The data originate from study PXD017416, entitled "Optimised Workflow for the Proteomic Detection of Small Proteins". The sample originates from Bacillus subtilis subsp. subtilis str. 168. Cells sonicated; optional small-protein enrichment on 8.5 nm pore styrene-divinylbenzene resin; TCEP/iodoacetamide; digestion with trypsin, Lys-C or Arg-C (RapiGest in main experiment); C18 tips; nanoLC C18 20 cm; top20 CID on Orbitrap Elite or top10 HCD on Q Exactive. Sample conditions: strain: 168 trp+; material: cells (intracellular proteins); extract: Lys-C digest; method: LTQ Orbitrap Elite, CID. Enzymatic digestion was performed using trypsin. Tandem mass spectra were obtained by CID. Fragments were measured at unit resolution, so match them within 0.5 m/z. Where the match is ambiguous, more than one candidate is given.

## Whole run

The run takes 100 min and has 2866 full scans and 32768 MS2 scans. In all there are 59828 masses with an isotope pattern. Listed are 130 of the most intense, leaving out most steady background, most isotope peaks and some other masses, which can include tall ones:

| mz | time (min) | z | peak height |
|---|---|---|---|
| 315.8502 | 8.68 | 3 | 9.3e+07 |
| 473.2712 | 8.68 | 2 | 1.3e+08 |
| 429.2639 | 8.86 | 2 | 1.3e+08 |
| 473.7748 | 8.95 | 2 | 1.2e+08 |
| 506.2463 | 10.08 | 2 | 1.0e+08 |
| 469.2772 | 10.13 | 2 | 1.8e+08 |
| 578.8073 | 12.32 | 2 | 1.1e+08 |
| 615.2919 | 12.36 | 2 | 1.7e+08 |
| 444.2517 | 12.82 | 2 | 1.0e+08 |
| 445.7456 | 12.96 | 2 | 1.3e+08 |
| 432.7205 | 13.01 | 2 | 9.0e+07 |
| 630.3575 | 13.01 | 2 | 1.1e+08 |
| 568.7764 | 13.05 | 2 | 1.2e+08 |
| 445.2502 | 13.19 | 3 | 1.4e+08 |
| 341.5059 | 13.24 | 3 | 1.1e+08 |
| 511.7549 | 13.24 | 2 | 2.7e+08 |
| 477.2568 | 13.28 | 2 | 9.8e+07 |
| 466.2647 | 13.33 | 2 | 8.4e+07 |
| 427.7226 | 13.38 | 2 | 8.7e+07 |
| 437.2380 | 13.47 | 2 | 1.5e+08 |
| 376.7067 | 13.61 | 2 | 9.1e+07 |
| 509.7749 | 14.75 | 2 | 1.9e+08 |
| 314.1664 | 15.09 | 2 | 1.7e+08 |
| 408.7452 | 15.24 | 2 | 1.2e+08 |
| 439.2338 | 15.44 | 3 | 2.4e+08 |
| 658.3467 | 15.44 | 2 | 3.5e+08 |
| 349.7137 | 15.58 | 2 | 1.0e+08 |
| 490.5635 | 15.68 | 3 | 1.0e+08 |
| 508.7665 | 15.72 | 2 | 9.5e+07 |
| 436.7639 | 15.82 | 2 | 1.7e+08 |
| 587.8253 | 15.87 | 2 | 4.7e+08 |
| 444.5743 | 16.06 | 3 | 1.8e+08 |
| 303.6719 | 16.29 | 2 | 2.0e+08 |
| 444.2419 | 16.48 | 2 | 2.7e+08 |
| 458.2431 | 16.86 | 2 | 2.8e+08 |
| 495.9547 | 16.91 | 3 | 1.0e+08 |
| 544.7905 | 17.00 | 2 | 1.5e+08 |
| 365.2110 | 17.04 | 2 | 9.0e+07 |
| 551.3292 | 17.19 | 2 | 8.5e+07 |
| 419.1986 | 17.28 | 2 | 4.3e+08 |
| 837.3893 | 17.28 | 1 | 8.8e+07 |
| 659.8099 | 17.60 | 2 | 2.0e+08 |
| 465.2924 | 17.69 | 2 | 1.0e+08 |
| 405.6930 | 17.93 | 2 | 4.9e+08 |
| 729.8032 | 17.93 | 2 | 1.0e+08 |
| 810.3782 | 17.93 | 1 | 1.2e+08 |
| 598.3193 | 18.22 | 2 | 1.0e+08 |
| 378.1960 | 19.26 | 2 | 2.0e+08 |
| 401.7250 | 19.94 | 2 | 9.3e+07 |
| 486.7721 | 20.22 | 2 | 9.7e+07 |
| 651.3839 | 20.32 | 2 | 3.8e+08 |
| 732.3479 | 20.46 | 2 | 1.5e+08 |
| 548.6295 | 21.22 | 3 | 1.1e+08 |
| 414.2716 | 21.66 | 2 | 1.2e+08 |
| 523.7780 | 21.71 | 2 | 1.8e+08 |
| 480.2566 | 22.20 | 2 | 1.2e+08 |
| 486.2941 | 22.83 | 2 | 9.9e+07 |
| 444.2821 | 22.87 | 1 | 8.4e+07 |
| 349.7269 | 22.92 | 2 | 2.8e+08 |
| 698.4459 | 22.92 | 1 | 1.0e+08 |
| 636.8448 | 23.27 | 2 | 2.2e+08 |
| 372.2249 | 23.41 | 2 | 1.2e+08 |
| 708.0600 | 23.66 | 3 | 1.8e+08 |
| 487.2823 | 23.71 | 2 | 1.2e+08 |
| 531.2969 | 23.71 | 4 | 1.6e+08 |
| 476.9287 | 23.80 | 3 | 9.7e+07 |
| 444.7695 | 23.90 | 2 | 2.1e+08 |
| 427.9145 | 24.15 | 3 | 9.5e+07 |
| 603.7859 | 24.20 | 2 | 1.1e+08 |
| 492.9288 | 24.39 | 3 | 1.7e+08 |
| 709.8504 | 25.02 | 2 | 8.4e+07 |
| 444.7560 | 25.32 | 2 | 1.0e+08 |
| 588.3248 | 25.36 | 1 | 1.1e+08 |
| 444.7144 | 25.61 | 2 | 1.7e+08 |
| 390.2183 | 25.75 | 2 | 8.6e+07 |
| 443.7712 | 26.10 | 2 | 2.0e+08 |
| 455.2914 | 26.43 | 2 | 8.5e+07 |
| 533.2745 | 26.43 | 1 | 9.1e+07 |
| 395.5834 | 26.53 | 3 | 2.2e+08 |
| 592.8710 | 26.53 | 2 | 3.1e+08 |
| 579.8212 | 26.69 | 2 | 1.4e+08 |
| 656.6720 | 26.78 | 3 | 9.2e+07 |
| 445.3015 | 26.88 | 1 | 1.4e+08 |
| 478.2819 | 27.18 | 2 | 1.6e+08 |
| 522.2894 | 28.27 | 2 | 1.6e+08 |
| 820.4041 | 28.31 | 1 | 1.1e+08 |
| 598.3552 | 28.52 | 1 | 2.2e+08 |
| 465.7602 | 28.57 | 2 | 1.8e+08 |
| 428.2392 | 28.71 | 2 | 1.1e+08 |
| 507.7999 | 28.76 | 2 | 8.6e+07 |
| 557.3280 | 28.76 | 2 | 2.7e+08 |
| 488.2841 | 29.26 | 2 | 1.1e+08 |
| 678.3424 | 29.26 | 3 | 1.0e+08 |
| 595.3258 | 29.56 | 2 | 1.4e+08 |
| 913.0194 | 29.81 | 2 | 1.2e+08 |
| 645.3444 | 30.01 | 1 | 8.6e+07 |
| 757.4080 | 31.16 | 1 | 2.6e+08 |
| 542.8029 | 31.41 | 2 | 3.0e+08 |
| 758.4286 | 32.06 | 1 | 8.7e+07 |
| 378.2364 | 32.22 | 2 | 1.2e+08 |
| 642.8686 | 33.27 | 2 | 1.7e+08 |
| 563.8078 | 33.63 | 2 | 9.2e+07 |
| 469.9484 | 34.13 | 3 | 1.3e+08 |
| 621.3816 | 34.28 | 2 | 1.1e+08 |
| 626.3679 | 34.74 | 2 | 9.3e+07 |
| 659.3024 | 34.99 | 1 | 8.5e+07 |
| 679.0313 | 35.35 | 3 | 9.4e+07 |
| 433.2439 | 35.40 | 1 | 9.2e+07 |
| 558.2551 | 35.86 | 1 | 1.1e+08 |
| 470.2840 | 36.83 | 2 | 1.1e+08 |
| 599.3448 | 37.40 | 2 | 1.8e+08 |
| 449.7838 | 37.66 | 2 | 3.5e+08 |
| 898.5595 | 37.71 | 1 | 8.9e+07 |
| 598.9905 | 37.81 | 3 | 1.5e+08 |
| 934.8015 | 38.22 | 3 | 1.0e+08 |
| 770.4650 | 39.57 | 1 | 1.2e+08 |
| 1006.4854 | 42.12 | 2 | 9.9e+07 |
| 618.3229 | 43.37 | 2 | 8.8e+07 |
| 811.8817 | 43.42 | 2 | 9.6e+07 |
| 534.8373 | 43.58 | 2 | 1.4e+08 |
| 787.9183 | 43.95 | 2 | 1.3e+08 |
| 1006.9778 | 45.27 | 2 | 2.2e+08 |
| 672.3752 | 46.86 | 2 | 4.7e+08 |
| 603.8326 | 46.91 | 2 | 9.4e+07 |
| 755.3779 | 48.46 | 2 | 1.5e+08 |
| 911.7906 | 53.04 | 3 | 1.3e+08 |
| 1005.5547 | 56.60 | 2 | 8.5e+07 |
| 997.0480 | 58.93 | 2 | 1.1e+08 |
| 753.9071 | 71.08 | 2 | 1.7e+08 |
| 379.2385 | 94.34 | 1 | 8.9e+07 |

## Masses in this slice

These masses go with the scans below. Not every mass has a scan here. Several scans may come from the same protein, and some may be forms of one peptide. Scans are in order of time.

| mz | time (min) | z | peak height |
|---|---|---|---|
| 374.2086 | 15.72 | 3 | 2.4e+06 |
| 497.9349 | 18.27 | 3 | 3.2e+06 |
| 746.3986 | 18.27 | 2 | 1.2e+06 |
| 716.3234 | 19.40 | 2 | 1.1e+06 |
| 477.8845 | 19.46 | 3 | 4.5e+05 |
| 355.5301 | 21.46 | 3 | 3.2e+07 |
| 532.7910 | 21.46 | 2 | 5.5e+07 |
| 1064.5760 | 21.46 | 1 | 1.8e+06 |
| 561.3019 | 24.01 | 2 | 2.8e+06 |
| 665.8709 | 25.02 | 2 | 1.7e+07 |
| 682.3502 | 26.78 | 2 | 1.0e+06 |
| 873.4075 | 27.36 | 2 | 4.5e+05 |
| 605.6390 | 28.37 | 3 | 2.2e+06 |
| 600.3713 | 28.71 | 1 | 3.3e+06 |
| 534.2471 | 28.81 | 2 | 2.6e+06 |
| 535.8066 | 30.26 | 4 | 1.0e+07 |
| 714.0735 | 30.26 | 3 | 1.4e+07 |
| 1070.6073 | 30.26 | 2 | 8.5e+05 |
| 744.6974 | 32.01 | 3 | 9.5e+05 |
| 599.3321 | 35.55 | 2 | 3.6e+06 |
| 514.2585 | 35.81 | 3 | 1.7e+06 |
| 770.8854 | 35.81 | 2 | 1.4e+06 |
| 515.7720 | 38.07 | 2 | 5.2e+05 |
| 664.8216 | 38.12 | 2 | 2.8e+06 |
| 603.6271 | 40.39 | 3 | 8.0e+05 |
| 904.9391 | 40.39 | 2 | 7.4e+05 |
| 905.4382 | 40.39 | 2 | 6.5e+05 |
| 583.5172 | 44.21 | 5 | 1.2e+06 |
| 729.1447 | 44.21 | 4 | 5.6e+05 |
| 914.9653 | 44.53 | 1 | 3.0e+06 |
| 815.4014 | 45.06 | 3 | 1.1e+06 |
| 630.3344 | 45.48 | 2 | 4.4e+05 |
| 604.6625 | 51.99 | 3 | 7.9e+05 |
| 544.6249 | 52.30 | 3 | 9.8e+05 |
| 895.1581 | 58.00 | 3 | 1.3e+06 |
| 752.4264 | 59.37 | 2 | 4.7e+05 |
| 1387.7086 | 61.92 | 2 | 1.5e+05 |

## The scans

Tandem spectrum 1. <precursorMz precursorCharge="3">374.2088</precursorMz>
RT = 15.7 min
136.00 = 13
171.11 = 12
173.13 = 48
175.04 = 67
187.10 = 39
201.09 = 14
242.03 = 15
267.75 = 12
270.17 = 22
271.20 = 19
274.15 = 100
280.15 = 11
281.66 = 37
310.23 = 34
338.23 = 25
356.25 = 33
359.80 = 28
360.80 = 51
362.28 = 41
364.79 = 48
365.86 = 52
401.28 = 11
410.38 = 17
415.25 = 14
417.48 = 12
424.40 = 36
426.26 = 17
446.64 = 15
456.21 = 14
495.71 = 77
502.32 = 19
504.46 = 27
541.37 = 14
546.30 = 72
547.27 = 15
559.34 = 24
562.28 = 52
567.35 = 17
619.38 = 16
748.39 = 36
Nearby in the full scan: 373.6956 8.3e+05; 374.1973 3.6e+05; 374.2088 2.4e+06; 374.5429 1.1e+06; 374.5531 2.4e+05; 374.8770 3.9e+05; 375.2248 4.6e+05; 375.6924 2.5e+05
What each peak is: no ion series assigned
Top hit: no peptide assigned

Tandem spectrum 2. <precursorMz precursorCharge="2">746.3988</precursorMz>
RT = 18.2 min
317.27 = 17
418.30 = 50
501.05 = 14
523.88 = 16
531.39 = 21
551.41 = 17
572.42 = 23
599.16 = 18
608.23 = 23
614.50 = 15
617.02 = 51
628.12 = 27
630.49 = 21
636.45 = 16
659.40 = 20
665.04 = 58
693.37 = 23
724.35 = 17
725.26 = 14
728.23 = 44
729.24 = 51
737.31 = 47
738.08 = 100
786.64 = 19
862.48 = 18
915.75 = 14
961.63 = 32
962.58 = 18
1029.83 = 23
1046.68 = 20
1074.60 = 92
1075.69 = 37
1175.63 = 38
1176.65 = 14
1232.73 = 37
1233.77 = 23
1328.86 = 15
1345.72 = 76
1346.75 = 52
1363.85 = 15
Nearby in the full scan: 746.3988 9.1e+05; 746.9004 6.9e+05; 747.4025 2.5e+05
What each peak is: 317.27 = y3 | 418.30 = y4 | 531.39 = y5 | 572.42 = y10++ | 617.02 = b11++ | 630.49 = y6 | 636.45 = y11++ | 665.04 = y12++ | 737.31 = precursor-H2O++ | 786.64 = y7 | 862.48 = b7 | 915.75 = y8 | 961.63 = b8 | 962.58 = b8 iso1 | 1029.83 = y9 | 1074.60 = b9 | 1075.69 = b9 iso1 | 1175.63 = b10 | 1176.65 = b10 iso1 | 1232.73 = b11 | 1233.77 = b11 iso1 | 1328.86 = y12 | 1345.72 = b12 | 1346.75 = b12 iso1
Top hit: YGQNNERVITGLK
Confidence in the match: 99%

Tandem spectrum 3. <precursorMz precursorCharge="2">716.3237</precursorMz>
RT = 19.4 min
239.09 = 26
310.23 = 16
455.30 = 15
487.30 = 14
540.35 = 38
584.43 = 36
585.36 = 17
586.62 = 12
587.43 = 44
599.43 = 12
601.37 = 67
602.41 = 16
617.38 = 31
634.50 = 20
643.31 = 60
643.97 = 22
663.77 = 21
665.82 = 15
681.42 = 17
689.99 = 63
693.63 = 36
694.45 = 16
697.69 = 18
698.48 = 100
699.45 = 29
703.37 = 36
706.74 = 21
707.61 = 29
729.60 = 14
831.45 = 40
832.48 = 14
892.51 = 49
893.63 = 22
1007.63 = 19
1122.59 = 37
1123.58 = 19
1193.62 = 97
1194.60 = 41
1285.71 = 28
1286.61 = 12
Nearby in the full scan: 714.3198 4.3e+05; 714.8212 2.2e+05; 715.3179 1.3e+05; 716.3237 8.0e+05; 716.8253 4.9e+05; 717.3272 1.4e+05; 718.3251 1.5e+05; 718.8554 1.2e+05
What each peak is: 239.09 = b2 | 310.23 = b3 | 487.30 = y4-NH3 | 540.35 = b5 | 601.37 = y5 | 602.41 = y5 iso1 | 643.31 = b11++ | 665.82 = y11++ | 703.37 = b6 | 707.61 = precursor-H2O++ | 729.60 = y6 | 831.45 = b7 | 832.48 = b7 iso1 | 892.51 = y7 | 893.63 = y7 iso1 | 1007.63 = y8 | 1122.59 = y9 | 1123.58 = y9 iso1 | 1193.62 = y10 | 1194.60 = y10 iso1 | 1285.71 = b11 | 1286.61 = b11 iso1
Top hit: THADDYKPEDLQ
Confidence in the match: 99%

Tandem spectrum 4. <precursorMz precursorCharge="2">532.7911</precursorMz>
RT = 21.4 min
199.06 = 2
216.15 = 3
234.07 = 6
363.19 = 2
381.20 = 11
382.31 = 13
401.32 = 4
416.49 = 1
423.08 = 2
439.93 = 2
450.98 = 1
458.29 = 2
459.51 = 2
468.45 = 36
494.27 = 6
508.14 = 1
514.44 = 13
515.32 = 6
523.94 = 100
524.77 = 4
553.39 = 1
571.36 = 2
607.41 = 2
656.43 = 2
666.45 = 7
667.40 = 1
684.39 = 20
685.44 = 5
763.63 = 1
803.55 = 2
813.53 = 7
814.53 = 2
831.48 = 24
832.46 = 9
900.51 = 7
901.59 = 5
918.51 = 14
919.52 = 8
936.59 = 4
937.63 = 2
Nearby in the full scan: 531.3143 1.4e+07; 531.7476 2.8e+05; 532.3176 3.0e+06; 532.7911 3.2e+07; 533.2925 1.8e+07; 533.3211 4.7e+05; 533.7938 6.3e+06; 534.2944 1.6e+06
What each peak is: 216.15 = y2-H2O | 234.07 = y2 | 363.19 = y3-H2O | 381.20 = y3 | 382.31 = y6++ | 458.29 = b4 | 468.45 = y8++ | 494.27 = y4 | 523.94 = precursor-H2O++ | 571.36 = b5 | 666.45 = b6-H2O | 684.39 = b6 | 685.44 = b6 iso1 | 813.53 = b7-H2O | 831.48 = b7 | 832.46 = b7 iso1 | 900.51 = b8-H2O | 918.51 = b8 | 919.52 = b8 iso1
Top hit: EGDRIIFSK
Confidence in the match: 99%

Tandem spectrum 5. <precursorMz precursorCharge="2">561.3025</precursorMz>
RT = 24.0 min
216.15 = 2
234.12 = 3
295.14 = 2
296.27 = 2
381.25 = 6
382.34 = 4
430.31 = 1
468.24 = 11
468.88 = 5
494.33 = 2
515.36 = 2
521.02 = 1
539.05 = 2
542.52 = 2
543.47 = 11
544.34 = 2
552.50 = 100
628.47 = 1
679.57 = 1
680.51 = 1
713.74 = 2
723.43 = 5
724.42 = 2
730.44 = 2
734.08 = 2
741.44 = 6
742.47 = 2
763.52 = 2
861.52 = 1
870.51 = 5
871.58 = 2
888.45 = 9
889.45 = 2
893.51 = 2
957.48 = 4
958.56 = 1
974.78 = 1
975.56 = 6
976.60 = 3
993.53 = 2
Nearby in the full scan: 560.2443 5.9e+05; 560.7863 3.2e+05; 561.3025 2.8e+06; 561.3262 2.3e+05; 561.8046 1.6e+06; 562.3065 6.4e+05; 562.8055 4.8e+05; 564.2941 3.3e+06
Compared with scan 4, the neutral mass is about 57.02 Da heavier. The peaks in common include that scan's y2, y3 and y8++. Moved by the same mass: that scan's b6 to 741.44, b7 to 888.45, b8 to 975.56.
What each peak is: 234.12 = y2 | 381.25 = y3 | 468.24 = y8++ | 552.50 = precursor-H2O++ | 723.43 = b6-H2O | 741.44 = b6 | 742.47 = b6 iso1 | 870.51 = b7-H2O | 871.58 = b7-H2O iso1 | 888.45 = b7 | 889.45 = b7 iso1 | 957.48 = b8-H2O | 975.56 = b8 | 976.60 = b8 iso1
Top hit: E(+57.02)GDRIIFSK
Confidence in the match: 65%
Other possibilities: EGD(+57.02)RIIFSK, probability 10%
The fragments leave the site open.

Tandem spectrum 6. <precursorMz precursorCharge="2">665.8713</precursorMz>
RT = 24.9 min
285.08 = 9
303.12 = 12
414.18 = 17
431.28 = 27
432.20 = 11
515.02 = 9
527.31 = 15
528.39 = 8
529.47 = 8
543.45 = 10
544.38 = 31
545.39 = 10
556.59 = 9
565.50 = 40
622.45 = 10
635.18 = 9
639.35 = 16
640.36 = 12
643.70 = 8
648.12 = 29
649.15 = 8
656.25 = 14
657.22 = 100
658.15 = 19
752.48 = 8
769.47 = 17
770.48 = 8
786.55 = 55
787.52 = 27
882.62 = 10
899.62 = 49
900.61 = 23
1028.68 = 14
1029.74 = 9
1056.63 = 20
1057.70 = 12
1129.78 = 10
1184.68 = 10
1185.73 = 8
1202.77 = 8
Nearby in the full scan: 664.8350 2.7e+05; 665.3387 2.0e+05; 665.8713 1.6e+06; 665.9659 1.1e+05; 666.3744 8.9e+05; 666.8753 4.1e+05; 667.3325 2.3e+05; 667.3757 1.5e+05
What each peak is: 285.08 = b3-H2O | 303.12 = b3 | 414.18 = b4-H2O | 431.28 = y3 | 432.20 = b4 | 515.02 = y8++ | 527.31 = b5-H2O | 544.38 = y4 | 565.50 = y9++ | 622.45 = y10++ | 656.25 = b6-H2O | 657.22 = precursor-H2O++ | 769.47 = b7-H2O or y6-NH3 | 786.55 = y6 | 882.62 = y7-NH3 | 899.62 = y7 | 1028.68 = y8 | 1029.74 = y8 iso1 | 1056.63 = b9 | 1057.70 = b9 iso1 | 1129.78 = y9 | 1184.68 = b10 | 1185.73 = b10 iso1
Top hit: SNTELELLRQK
Confidence in the match: 99%

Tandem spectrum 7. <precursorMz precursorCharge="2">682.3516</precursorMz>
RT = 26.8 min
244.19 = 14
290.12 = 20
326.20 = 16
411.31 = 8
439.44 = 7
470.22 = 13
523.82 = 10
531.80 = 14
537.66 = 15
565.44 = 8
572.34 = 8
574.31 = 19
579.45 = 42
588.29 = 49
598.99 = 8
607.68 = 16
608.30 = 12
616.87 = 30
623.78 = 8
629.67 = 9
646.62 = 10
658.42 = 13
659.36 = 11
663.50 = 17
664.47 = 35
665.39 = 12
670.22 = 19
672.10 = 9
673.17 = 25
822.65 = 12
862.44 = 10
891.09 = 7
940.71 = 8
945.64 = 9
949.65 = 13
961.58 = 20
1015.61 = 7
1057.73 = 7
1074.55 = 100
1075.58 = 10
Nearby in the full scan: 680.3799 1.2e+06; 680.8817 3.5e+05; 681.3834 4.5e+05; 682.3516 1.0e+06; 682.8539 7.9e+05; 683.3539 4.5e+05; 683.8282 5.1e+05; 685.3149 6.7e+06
Against scan 2, the neutral mass is about 128.09 Da lighter. The peaks in common include that scan's b7, b8, b9 and b11++. Moved by the same mass, divided by the ion's charge: scan 2's y4 to 290.12 (y3 here), y7 to 658.42 (y6 here), y11++ to 572.34 (y10++ here).
What each peak is: 290.12 = y3 | 572.34 = y10++ | 579.45 = b10-H2O++ | 588.29 = b10++ | 616.87 = b11++ | 658.42 = y6 | 673.17 = precursor-H2O++ | 862.44 = b7 | 961.58 = b8 | 1015.61 = y9 | 1074.55 = b9 | 1075.58 = b9 iso1
Top hit: YGQNNERVITGL
Confidence in the match: 99%

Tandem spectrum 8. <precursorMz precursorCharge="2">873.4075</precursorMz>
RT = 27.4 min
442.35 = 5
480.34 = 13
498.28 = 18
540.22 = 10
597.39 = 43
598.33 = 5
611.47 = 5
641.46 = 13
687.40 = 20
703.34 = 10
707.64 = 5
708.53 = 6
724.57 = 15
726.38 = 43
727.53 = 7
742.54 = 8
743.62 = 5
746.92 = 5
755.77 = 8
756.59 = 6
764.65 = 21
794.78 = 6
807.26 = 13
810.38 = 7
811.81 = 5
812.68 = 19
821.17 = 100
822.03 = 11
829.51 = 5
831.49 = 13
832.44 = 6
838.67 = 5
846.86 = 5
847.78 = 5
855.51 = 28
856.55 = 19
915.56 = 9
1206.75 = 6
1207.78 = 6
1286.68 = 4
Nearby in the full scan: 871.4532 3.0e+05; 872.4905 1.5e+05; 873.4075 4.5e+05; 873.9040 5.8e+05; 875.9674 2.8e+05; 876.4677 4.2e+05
Relative to scan 3, this peptide measures about 314.17 Da heavier. The peaks in common include scan 3's b5, b6 and b7. Shifted by that mass: scan 3's y5 to 915.56 (y8 here), y7 to 1206.75 (y10 here).
What each peak is: 540.22 = b5 | 703.34 = b6 | 764.65 = b13++ | 821.17 = b14++ | 831.49 = b7 | 832.44 = b7 iso1 | 915.56 = y8 | 1206.75 = y10 | 1207.78 = y10 iso1
Top hit: THADDYKPEDLQNIS
Confidence in the match: 60%

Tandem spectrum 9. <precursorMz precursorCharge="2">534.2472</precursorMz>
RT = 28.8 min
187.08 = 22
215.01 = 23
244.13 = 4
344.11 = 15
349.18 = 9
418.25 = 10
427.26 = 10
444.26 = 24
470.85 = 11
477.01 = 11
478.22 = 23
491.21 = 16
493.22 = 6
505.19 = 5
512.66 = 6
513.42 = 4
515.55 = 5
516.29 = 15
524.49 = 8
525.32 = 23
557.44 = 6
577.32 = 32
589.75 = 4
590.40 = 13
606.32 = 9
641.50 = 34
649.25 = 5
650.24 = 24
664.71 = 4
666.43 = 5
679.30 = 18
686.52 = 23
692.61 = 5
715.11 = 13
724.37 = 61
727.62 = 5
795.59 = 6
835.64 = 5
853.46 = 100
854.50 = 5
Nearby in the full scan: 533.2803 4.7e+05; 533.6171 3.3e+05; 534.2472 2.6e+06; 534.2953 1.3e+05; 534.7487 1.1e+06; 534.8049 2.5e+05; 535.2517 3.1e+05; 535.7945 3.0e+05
What each peak is: 187.08 = a2 | 215.01 = b2 | 344.11 = b3 | 349.18 = y3 | 418.25 = y7-H2O++ | 427.26 = y7++ | 477.01 = y8++ | 478.22 = y4 | 491.21 = b4 | 525.32 = precursor-H2O++ | 577.32 = y5 | 590.40 = b5 | 724.37 = y6 | 853.46 = y7 | 854.50 = y7 iso1
Top hit: DVEFVEDSK
Confidence in the match: 99%

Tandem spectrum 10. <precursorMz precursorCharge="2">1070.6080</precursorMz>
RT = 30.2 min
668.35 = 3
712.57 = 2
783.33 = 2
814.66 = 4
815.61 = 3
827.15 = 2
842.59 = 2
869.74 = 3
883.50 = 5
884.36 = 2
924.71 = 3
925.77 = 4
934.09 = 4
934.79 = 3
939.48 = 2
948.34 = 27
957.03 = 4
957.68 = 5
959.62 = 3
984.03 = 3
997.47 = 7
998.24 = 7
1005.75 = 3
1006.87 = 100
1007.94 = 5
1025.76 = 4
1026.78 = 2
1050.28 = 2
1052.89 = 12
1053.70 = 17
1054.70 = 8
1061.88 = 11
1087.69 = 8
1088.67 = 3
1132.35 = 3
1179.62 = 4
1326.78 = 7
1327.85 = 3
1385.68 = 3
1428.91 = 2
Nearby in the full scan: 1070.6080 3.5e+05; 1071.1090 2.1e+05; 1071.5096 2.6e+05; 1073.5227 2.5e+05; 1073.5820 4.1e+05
What each peak is: 712.57 = b8 | 814.66 = y7 | 924.71 = b10 | 948.34 = b19++ | 1053.70 = b11 | 1054.70 = b11 iso1 | 1061.88 = precursor-H2O++ | 1087.69 = y10 | 1088.67 = y10 iso1 | 1326.78 = b14 | 1327.85 = b14 iso1 | 1428.91 = y13
Top hit: IVAAGSGRVLESGERVALEVK
Confidence in the match: 90%

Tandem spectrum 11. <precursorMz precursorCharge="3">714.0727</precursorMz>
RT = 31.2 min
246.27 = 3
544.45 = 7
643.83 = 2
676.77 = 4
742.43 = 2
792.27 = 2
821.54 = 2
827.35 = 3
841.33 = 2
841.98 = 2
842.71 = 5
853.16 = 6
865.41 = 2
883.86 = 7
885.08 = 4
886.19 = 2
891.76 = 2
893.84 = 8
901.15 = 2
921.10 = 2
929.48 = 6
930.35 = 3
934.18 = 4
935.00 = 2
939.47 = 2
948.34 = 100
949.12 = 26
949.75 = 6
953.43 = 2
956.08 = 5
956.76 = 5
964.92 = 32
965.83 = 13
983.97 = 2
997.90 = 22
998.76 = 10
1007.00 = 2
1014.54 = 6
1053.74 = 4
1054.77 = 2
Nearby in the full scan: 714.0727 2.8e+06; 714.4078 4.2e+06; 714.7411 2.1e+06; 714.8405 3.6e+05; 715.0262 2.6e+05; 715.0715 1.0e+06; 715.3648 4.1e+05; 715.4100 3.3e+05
What each peak is: 246.27 = y2 | 544.45 = y10++ | 821.54 = y15++ | 893.84 = y17++ | 948.34 = b19++ | 964.92 = y19++ | 997.90 = b20++ | 1053.74 = b11 | 1054.77 = b11 iso1
Top hit: IVAAGSGRVLESGERVALEVK
Confidence in the match: 99%

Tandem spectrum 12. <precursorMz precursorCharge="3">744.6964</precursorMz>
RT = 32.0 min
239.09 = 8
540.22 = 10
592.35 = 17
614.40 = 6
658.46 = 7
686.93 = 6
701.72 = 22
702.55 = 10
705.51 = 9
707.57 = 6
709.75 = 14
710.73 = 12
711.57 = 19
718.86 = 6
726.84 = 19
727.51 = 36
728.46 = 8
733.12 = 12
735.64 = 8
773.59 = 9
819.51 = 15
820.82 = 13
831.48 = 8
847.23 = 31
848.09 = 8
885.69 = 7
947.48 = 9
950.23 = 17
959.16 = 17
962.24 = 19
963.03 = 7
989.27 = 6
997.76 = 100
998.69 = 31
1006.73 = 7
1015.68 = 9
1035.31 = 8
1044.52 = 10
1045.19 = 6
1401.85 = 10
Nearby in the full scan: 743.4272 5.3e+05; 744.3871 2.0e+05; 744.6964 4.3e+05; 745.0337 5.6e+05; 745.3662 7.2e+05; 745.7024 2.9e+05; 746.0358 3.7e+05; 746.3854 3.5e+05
Compared with scan 3, the neutral mass is about 800.43 Da heavier. Shared peaks include scan 3's b2, b5 and b7. Moved by the same mass: scan 3's y5 to 1401.85 (y13 here).
What each peak is: 239.09 = b2 | 540.22 = b5 | 592.35 = y6 | 701.72 = y13++ | 705.51 = y7 | 707.57 = b12++ | 819.51 = y8 | 820.82 = b14++ | 831.48 = b7 | 847.23 = y15++ | 947.48 = y9 | 962.24 = y17++ | 997.76 = y18++ | 1401.85 = y13
Top hit: THADDYKPEDLQNISSSIAK
Confidence in the match: 90%

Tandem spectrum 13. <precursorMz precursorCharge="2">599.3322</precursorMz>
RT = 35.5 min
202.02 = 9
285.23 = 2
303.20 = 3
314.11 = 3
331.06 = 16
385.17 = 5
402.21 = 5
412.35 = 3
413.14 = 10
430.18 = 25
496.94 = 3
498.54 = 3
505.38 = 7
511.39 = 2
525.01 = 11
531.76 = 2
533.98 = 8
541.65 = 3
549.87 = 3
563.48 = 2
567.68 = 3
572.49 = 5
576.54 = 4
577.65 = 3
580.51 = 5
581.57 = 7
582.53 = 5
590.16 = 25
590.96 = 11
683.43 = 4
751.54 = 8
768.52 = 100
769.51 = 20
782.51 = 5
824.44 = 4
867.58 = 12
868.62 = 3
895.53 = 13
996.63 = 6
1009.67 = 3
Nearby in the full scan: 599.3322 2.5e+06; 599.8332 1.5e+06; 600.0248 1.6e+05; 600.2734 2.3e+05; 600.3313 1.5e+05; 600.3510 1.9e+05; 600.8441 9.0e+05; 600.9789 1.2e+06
What each peak is: 202.02 = b2 | 285.23 = y3-H2O | 314.11 = b3-NH3 | 331.06 = b3 | 402.21 = a4 | 412.35 = b4-H2O | 413.14 = b4-NH3 | 430.18 = b4 | 525.01 = b10-H2O++ | 533.98 = b10++ | 590.16 = precursor-H2O++ | 683.43 = b6 | 751.54 = y7-NH3 | 768.52 = y7 | 769.51 = y7 iso1 | 782.51 = b7 | 867.58 = y8 | 868.62 = y8 iso1 | 895.53 = b8 | 996.63 = y9 | 1009.67 = b9
Top hit: SNEVPRVLNGL
Confidence in the match: 99%

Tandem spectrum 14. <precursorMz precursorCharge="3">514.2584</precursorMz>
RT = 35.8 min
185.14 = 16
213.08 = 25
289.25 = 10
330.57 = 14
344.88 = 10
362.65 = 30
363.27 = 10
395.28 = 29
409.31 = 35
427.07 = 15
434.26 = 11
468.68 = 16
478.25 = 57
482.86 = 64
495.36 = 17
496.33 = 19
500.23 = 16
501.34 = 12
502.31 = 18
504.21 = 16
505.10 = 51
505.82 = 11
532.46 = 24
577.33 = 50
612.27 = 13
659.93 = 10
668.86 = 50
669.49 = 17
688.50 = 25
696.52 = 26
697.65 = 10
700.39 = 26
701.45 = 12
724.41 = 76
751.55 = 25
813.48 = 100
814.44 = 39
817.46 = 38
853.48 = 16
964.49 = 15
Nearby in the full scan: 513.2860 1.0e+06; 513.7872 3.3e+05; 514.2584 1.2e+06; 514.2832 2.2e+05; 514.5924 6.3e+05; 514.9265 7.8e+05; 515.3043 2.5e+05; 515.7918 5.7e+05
Compared with scan 9, this peptide measures about 473.27 Da heavier. Recurring here: that scan's y4, y5, y6 and y7. Moved by the same mass: that scan's b2 to 688.50 (b6 here), b3 to 817.46 (b7 here), b4 to 964.49 (b8 here).
What each peak is: 289.25 = y5++ | 344.88 = b6++ | 362.65 = y6++ | 409.31 = b7++ | 478.25 = y4 | 482.86 = b8++ | 495.36 = y12+++ | 532.46 = b9++ | 577.33 = y5 | 612.27 = y10++ | 659.93 = y11-H2O++ | 668.86 = y11++ | 688.50 = b6 | 724.41 = y6 | 817.46 = b7 | 853.48 = y7 | 964.49 = b8
Top hit: GFIRDVEFVEDSK
Confidence in the match: 99%

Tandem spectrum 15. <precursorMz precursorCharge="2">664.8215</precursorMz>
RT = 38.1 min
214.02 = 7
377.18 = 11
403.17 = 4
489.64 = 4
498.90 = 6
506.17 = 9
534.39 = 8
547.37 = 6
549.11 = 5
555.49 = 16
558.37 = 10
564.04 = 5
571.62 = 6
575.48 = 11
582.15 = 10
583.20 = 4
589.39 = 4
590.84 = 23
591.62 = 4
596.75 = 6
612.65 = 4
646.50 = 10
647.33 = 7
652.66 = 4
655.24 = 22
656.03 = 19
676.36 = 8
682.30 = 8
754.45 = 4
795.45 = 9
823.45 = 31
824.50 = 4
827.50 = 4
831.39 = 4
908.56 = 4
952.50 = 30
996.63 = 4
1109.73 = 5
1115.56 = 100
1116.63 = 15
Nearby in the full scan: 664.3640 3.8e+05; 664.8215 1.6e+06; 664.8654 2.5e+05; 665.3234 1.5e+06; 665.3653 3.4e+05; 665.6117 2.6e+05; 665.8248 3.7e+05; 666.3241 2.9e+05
What each peak is: 214.02 = b2 | 377.18 = b3 | 506.17 = b4 | 558.37 = y9++ or y5-NH3 | 575.48 = y5 | 676.36 = y6 | 754.45 = b6 | 823.45 = y7 | 824.50 = y7 iso1 | 952.50 = y8 | 1115.56 = y9 | 1116.63 = y9 iso1
Top hit: NVYEFTDELAK
Confidence in the match: 99%

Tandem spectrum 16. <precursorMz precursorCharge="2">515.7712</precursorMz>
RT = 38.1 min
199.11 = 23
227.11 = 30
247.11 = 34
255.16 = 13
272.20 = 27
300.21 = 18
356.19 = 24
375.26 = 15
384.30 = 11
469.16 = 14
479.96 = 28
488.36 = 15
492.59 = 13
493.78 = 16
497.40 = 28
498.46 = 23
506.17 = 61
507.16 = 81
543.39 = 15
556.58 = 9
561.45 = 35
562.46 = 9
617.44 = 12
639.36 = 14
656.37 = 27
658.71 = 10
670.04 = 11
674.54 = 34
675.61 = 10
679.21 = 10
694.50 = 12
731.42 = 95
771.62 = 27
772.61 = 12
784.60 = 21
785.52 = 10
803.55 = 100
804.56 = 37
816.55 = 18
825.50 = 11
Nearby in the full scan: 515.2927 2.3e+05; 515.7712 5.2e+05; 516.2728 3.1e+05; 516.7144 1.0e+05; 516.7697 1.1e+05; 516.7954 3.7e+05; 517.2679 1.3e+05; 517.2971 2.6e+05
What each peak is: 247.11 = y2 | 272.20 = a2 | 300.21 = b2 | 375.26 = y3 | 488.36 = y4 | 507.16 = precursor-H2O++ | 543.39 = b4 | 617.44 = y5 | 639.36 = b5-NH3 | 656.37 = b5 | 731.42 = y6 | 784.60 = b6 | 785.52 = b6 iso1
Top hit: WLNELKPM
Confidence in the match: 99%

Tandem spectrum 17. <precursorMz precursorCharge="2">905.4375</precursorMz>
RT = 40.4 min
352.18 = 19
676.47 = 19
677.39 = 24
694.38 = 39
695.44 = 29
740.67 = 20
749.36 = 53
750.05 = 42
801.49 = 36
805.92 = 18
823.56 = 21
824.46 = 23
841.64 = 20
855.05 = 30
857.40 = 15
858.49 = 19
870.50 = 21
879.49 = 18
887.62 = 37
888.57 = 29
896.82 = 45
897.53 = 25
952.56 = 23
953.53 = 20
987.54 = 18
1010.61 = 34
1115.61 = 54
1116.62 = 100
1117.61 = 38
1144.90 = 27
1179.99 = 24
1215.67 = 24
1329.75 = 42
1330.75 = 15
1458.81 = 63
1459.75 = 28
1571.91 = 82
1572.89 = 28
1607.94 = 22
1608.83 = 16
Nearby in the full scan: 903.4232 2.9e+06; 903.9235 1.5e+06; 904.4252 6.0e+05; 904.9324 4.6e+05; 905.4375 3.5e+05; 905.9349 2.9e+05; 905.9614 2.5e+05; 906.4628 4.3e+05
What each peak is: 352.18 = b3 | 676.47 = y6 | 677.39 = b6-H2O | 695.44 = b6 | 740.67 = b12++ | 823.56 = y7 | 855.05 = y14++ | 858.49 = b7 | 896.82 = precursor-H2O++ | 952.56 = y8 | 987.54 = b8 | 1115.61 = y9 | 1116.62 = b9-H2O | 1117.61 = b9-H2O iso1 | 1329.75 = y11 | 1330.75 = y11 iso1 | 1458.81 = y12 | 1459.75 = y12 iso1 | 1571.91 = y13 | 1572.89 = y13 iso1
Top hit: THIEN(+0.98)VYEFTDELAK
Confidence in the match: 35%

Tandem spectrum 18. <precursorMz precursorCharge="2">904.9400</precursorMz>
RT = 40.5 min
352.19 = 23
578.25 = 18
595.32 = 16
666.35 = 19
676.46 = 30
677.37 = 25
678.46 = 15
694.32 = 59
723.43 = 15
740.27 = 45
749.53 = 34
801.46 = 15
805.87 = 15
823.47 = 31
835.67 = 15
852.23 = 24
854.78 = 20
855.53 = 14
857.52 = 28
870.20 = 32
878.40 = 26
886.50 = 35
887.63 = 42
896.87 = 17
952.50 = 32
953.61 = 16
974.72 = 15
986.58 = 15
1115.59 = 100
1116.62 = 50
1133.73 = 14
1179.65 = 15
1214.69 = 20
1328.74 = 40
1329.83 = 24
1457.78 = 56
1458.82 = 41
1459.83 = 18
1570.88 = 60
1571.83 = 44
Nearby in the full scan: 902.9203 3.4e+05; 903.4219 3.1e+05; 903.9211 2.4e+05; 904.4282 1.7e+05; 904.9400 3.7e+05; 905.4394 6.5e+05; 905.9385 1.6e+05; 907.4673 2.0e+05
Relative to scan 15, the neutral mass is about 480.24 Da heavier. Recurring here: that scan's y7, y8 and y9. Moved by the same mass: that scan's b2 to 694.32 (b6 here), b3 to 857.52 (b7 here), b4 to 986.58 (b8 here).
What each peak is: 352.19 = b3 | 578.25 = b5-NH3 | 595.32 = b5 | 666.35 = a6 or b11-H2O++ | 676.46 = y6 or b6-H2O | 694.32 = b6 | 823.47 = y7 | 854.78 = y14++ | 857.52 = b7 | 952.50 = y8 | 953.61 = y8 iso1 | 986.58 = b8 | 1115.59 = y9 | 1116.62 = y9 iso1 | 1133.73 = b9 | 1214.69 = y10 | 1328.74 = y11 | 1329.83 = y11 iso1 | 1457.78 = y12 | 1458.82 = y12 iso1 | 1570.88 = y13 | 1571.83 = y13 iso1
Top hit: THIENVYEFTDELAK
Confidence in the match: 99%

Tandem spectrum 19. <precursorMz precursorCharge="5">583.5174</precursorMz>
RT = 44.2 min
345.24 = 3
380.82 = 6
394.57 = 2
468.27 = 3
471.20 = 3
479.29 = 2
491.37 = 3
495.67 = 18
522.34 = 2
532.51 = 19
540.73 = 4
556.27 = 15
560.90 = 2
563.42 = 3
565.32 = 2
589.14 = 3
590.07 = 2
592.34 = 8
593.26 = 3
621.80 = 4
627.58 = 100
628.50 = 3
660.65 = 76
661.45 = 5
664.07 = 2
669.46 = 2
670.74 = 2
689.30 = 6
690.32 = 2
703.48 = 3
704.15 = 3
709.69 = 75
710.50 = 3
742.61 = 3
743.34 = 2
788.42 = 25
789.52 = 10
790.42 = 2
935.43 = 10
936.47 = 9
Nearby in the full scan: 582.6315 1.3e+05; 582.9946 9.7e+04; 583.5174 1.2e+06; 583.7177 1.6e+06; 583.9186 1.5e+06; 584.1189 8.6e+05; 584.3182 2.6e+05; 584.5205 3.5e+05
What each peak is: 345.24 = b6++ | 468.27 = b8++ | 479.29 = b4 | 556.27 = y15+++ | 592.34 = b5 | 593.26 = b5 iso1 | 627.58 = y17+++ | 660.65 = y18+++ | 689.30 = b6 | 690.32 = b6 iso1 | 709.69 = y19+++ | 788.42 = b7 | 789.52 = b7 iso1 | 935.43 = b8
Top hit: (-17.03)-QETHLPVFVDVTHSTGRRDLLLPTAK
Confidence in the match: 90%

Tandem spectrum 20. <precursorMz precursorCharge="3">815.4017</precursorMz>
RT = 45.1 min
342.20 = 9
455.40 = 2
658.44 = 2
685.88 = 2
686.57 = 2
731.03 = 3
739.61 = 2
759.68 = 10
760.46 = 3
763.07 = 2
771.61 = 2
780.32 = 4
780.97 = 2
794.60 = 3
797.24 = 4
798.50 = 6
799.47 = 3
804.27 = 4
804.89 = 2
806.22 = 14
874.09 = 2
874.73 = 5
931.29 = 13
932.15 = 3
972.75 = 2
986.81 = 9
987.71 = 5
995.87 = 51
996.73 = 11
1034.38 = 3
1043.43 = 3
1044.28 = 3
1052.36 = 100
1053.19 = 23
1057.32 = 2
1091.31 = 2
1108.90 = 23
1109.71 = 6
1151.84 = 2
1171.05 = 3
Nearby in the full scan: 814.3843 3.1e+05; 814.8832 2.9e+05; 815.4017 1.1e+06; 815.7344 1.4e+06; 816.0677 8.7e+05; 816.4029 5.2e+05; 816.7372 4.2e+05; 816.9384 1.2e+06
What each peak is: 342.20 = b3 | 731.03 = y12++ | 739.61 = y19+++ | 759.68 = y13++ | 874.09 = y15++ | 931.29 = y16++ | 986.81 = y17-H2O++ or y17-NH3++ | 995.87 = y17++ | 1052.36 = y18++ | 1108.90 = y19++
Top hit: NNIIENNDGPFENSTIQHIFK
Confidence in the match: 90%

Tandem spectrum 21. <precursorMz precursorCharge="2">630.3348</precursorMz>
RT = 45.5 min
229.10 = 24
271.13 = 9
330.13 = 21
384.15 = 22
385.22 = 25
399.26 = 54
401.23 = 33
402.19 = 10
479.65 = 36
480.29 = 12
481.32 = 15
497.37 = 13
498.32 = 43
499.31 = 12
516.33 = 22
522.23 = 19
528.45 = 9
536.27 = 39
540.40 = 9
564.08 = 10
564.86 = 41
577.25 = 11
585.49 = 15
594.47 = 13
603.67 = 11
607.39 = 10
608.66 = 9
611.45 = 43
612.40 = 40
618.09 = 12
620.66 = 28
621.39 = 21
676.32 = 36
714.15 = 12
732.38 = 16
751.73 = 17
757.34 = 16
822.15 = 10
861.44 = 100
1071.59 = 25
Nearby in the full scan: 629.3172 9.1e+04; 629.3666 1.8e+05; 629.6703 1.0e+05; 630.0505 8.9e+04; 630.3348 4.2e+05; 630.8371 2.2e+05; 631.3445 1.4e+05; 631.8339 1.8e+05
What each peak is: 399.26 = y4 | 528.45 = y5 | 536.27 = b9++ | 564.86 = b10++ | 621.39 = precursor-H2O++ | 732.38 = b6 | 861.44 = b7 | 1071.59 = b9
Top hit: AIRDEFEPIGL
Confidence in the match: 99%

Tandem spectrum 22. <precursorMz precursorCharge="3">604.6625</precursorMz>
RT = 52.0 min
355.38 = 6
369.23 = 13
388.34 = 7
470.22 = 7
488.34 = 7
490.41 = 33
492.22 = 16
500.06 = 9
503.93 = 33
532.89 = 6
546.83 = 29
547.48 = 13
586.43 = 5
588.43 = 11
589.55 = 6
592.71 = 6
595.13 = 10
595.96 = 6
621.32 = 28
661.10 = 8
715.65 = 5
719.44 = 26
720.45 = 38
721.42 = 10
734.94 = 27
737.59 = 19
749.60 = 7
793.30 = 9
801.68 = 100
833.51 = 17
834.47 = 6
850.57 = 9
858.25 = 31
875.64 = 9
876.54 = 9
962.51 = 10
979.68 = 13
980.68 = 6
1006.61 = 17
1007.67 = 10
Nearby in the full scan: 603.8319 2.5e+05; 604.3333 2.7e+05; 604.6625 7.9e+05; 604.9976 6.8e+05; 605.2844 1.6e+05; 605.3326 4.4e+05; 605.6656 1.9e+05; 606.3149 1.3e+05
What each peak is: 369.23 = b7++ | 490.41 = b9++ | 492.22 = y4 | 546.83 = b10++ | 621.32 = y5 | 661.10 = b12++ | 715.65 = y12++ | 719.44 = b7-H2O | 720.45 = y6 | 721.42 = y6 iso1 | 737.59 = b7 | 801.68 = y14++ | 833.51 = y7 | 834.47 = y7 iso1 | 850.57 = b8 | 858.25 = y15++ | 962.51 = y8 | 979.68 = b9 | 980.68 = b9 iso1
Top hit: PLGDRVVIELVESEEK
Confidence in the match: 99%

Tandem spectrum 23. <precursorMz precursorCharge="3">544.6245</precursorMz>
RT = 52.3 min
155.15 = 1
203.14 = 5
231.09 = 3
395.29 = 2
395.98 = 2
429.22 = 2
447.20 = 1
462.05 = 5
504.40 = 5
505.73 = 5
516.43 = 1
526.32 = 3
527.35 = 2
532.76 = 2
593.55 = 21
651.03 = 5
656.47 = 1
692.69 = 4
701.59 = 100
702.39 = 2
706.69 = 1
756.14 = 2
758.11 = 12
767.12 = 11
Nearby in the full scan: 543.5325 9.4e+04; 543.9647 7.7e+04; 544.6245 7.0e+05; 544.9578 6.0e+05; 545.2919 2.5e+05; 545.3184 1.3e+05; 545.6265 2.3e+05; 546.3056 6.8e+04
What each peak is: 203.14 = a2 | 231.09 = b2 | 395.29 = y6++ | 429.22 = b4-H2O | 447.20 = b4 | 526.32 = b5-H2O | 593.55 = y10++ | 651.03 = y11++ | 701.59 = y12++ | 758.11 = y13-H2O++ | 767.12 = y13++
Top hit: VMTDPIADMLTRIR
Confidence in the match: 90%

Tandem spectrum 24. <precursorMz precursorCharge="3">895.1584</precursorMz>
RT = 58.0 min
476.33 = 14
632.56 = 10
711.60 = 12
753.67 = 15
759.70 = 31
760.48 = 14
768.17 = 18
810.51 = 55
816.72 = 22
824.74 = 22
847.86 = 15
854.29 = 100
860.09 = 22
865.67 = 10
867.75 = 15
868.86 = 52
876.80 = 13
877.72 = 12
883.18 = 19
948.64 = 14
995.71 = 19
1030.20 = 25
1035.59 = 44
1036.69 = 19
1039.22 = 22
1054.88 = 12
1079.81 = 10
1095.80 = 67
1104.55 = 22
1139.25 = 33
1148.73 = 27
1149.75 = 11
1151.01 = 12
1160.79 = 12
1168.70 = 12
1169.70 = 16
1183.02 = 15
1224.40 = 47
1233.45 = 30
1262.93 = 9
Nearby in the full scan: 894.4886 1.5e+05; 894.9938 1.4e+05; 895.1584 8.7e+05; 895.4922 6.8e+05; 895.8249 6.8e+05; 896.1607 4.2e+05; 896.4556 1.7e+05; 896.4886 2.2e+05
What each peak is: 476.33 = y4 | 632.56 = y6 | 711.60 = b14++ | 768.17 = b15++ | 824.74 = b16++ | 948.64 = y9 | 1035.59 = y10 | 1036.69 = y10 iso1 | 1054.88 = b21++ | 1104.55 = b22++ | 1148.73 = y11 | 1149.75 = y11 iso1 | 1160.79 = b23++
Top hit: SNEVPRVLN(+0.98)GLGIAIISTSQGVLTDK picked at isotope +1
Confidence in the match: 60%
Other possibilities: SN(+0.98)EVPRVLN(+0.98)GLGIAIISTSQGVLTDK, probability 15%

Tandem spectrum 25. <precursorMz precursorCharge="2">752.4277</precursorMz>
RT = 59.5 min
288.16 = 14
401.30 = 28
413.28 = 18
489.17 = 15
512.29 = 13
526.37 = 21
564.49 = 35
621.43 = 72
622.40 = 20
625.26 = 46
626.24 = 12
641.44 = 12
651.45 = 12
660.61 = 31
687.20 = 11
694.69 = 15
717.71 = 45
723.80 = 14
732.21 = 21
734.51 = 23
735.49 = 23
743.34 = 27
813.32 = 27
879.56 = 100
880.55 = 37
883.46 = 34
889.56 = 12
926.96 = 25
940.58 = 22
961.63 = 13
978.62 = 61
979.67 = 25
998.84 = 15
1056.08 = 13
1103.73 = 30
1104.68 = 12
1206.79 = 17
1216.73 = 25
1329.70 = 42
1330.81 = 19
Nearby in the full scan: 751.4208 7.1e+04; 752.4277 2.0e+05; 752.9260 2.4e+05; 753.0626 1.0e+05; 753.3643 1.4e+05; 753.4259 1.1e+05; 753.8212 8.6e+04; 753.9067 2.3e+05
What each peak is: 288.16 = y2 | 401.30 = y3 | 413.28 = b4 | 526.37 = b5 | 564.49 = y4 | 621.43 = y5 | 622.40 = y5 iso1 | 651.45 = y11-H2O++ | 660.61 = y11++ | 743.34 = precursor-H2O++ | 879.56 = y7 | 880.55 = y7 iso1 | 883.46 = b8 | 940.58 = b9 | 961.63 = y8-NH3 | 978.62 = y8 | 979.67 = y8 iso1 | 1103.73 = b10 | 1104.68 = b10 iso1 | 1206.79 = y10 | 1216.73 = b11 | 1329.70 = b12 | 1330.81 = b12 iso1
Top hit: AILDLVEEGYLIR
Confidence in the match: 99%

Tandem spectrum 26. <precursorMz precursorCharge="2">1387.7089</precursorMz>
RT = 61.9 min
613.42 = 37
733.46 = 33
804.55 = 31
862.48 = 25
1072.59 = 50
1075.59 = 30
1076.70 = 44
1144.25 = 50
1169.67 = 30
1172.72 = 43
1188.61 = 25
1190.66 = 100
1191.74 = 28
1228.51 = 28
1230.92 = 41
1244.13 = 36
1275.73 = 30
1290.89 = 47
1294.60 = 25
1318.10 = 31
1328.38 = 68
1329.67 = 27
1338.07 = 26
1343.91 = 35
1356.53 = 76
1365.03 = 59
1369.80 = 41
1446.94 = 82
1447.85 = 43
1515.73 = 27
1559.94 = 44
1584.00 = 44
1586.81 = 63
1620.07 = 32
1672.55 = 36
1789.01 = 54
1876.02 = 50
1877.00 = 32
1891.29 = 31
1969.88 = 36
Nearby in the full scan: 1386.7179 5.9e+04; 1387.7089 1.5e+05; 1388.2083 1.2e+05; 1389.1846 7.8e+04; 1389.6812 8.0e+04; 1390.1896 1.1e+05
What each peak is: 613.42 = b6-H2O | 733.46 = y7 | 804.55 = y8 | 1075.59 = y11 | 1172.72 = y12-H2O | 1190.66 = y12 | 1191.74 = y12 iso1 | 1446.94 = y15 | 1447.85 = y15 iso1 | 1559.94 = y16 | 1584.00 = b17 | 1789.01 = y19 | 1876.02 = y20 | 1877.00 = y20 iso1
Top hit: ALFALDAPVSGGDIGAQN(+0.98)GTLAIMVGGEK picked at isotope +1
Confidence in the match: 80%

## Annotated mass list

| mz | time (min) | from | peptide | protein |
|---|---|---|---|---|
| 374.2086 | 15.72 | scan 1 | unknown | - |
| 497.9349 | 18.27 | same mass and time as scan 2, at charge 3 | YGQNNERVITGLK | rpsH |
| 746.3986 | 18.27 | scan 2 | YGQNNERVITGLK | rpsH |
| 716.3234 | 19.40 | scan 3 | THADDYKPEDLQ | hit |
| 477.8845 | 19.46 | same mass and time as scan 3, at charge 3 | THADDYKPEDLQ | hit |
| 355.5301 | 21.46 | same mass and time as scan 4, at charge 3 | EGDRIIFSK | groES |
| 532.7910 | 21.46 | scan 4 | EGDRIIFSK | groES |
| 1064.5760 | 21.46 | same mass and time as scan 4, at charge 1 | EGDRIIFSK | groES |
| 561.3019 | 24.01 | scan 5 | E(+57.02)GDRIIFSK (uncertain) | groES, if the peptide is right |
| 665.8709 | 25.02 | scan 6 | SNTELELLRQK | aroA |
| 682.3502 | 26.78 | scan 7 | YGQNNERVITGL | rpsH |
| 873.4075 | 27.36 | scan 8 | THADDYKPEDLQNIS (uncertain) | hit, if the peptide is right |
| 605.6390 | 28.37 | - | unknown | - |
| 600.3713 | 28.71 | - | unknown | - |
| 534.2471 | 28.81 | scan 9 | DVEFVEDSK | rpsH |
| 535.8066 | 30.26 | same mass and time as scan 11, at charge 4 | IVAAGSGRVLESGERVALEVK | groES |
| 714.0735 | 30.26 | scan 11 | IVAAGSGRVLESGERVALEVK | groES |
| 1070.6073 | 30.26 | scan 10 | IVAAGSGRVLESGERVALEVK | groES |
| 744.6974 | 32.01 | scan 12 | THADDYKPEDLQNISSSIAK | hit |
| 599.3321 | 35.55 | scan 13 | SNEVPRVLNGL | rpsH |
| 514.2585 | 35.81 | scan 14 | GFIRDVEFVEDSK | rpsH |
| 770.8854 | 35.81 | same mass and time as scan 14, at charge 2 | GFIRDVEFVEDSK | rpsH |
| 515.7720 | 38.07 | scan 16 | WLNELKPM | aroA |
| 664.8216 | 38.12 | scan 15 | NVYEFTDELAK | hit |
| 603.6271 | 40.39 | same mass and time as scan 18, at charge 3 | THIENVYEFTDELAK | hit |
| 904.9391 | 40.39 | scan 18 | THIENVYEFTDELAK | hit |
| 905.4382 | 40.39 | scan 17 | THIEN(+0.98)VYEFTDELAK (only a guess) | hit, if the peptide is right |
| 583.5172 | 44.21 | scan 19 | (-17.03)-QETHLPVFVDVTHSTGRRDLLLPTAK | aroA |
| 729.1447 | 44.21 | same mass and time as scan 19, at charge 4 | (-17.03)-QETHLPVFVDVTHSTGRRDLLLPTAK | aroA |
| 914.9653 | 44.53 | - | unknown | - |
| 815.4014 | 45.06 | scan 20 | NNIIENNDGPFENSTIQHIFK | aroA |
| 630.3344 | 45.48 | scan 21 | AIRDEFEPIGL | hit |
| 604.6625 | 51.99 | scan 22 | PLGDRVVIELVESEEK | groES |
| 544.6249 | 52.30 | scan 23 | VMTDPIADMLTRIR | rpsH |
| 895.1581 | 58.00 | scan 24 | SNEVPRVLN(+0.98)GLGIAIISTSQGVLTDK picked at isotope +1 (uncertain) | rpsH, if the peptide is right |
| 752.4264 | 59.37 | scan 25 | AILDLVEEGYLIR | yurK |
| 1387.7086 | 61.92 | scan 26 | ALFALDAPVSGGDIGAQN(+0.98)GTLAIMVGGEK picked at isotope +1 (uncertain) | ykwC, if the peptide is right |

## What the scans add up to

- Scans 2, 7, 9, 13, 14 and 23: 6 peptides of Small ribosomal subunit protein uS8 (rpsH, P12879). These scans cover residues 2-15, 44-56, 66-78 and 91-101 of its 132 residues. Scan 24 may belong here too.
- Scans 3, 12, 15, 18 and 21: 5 peptides of Protein hit (hit, O07513). These scans cover residues 48-62, 74-84 and 121-140 of its 145 residues. Scans 8 and 17 may belong here too.
- Scans 4, 10, 11 and 22: 3 peptides of Co-chaperonin GroES (groES, P28599). These scans cover residues 4-19 and 39-68 of its 94 residues. Scan 5 may belong here too.
- Scans 6, 16, 19 and 20: 4 peptides of Protein AroA(G) (aroA, P39912). These scans cover residues 2-12, 56-76, 284-309 and 346-353 of its 358 residues.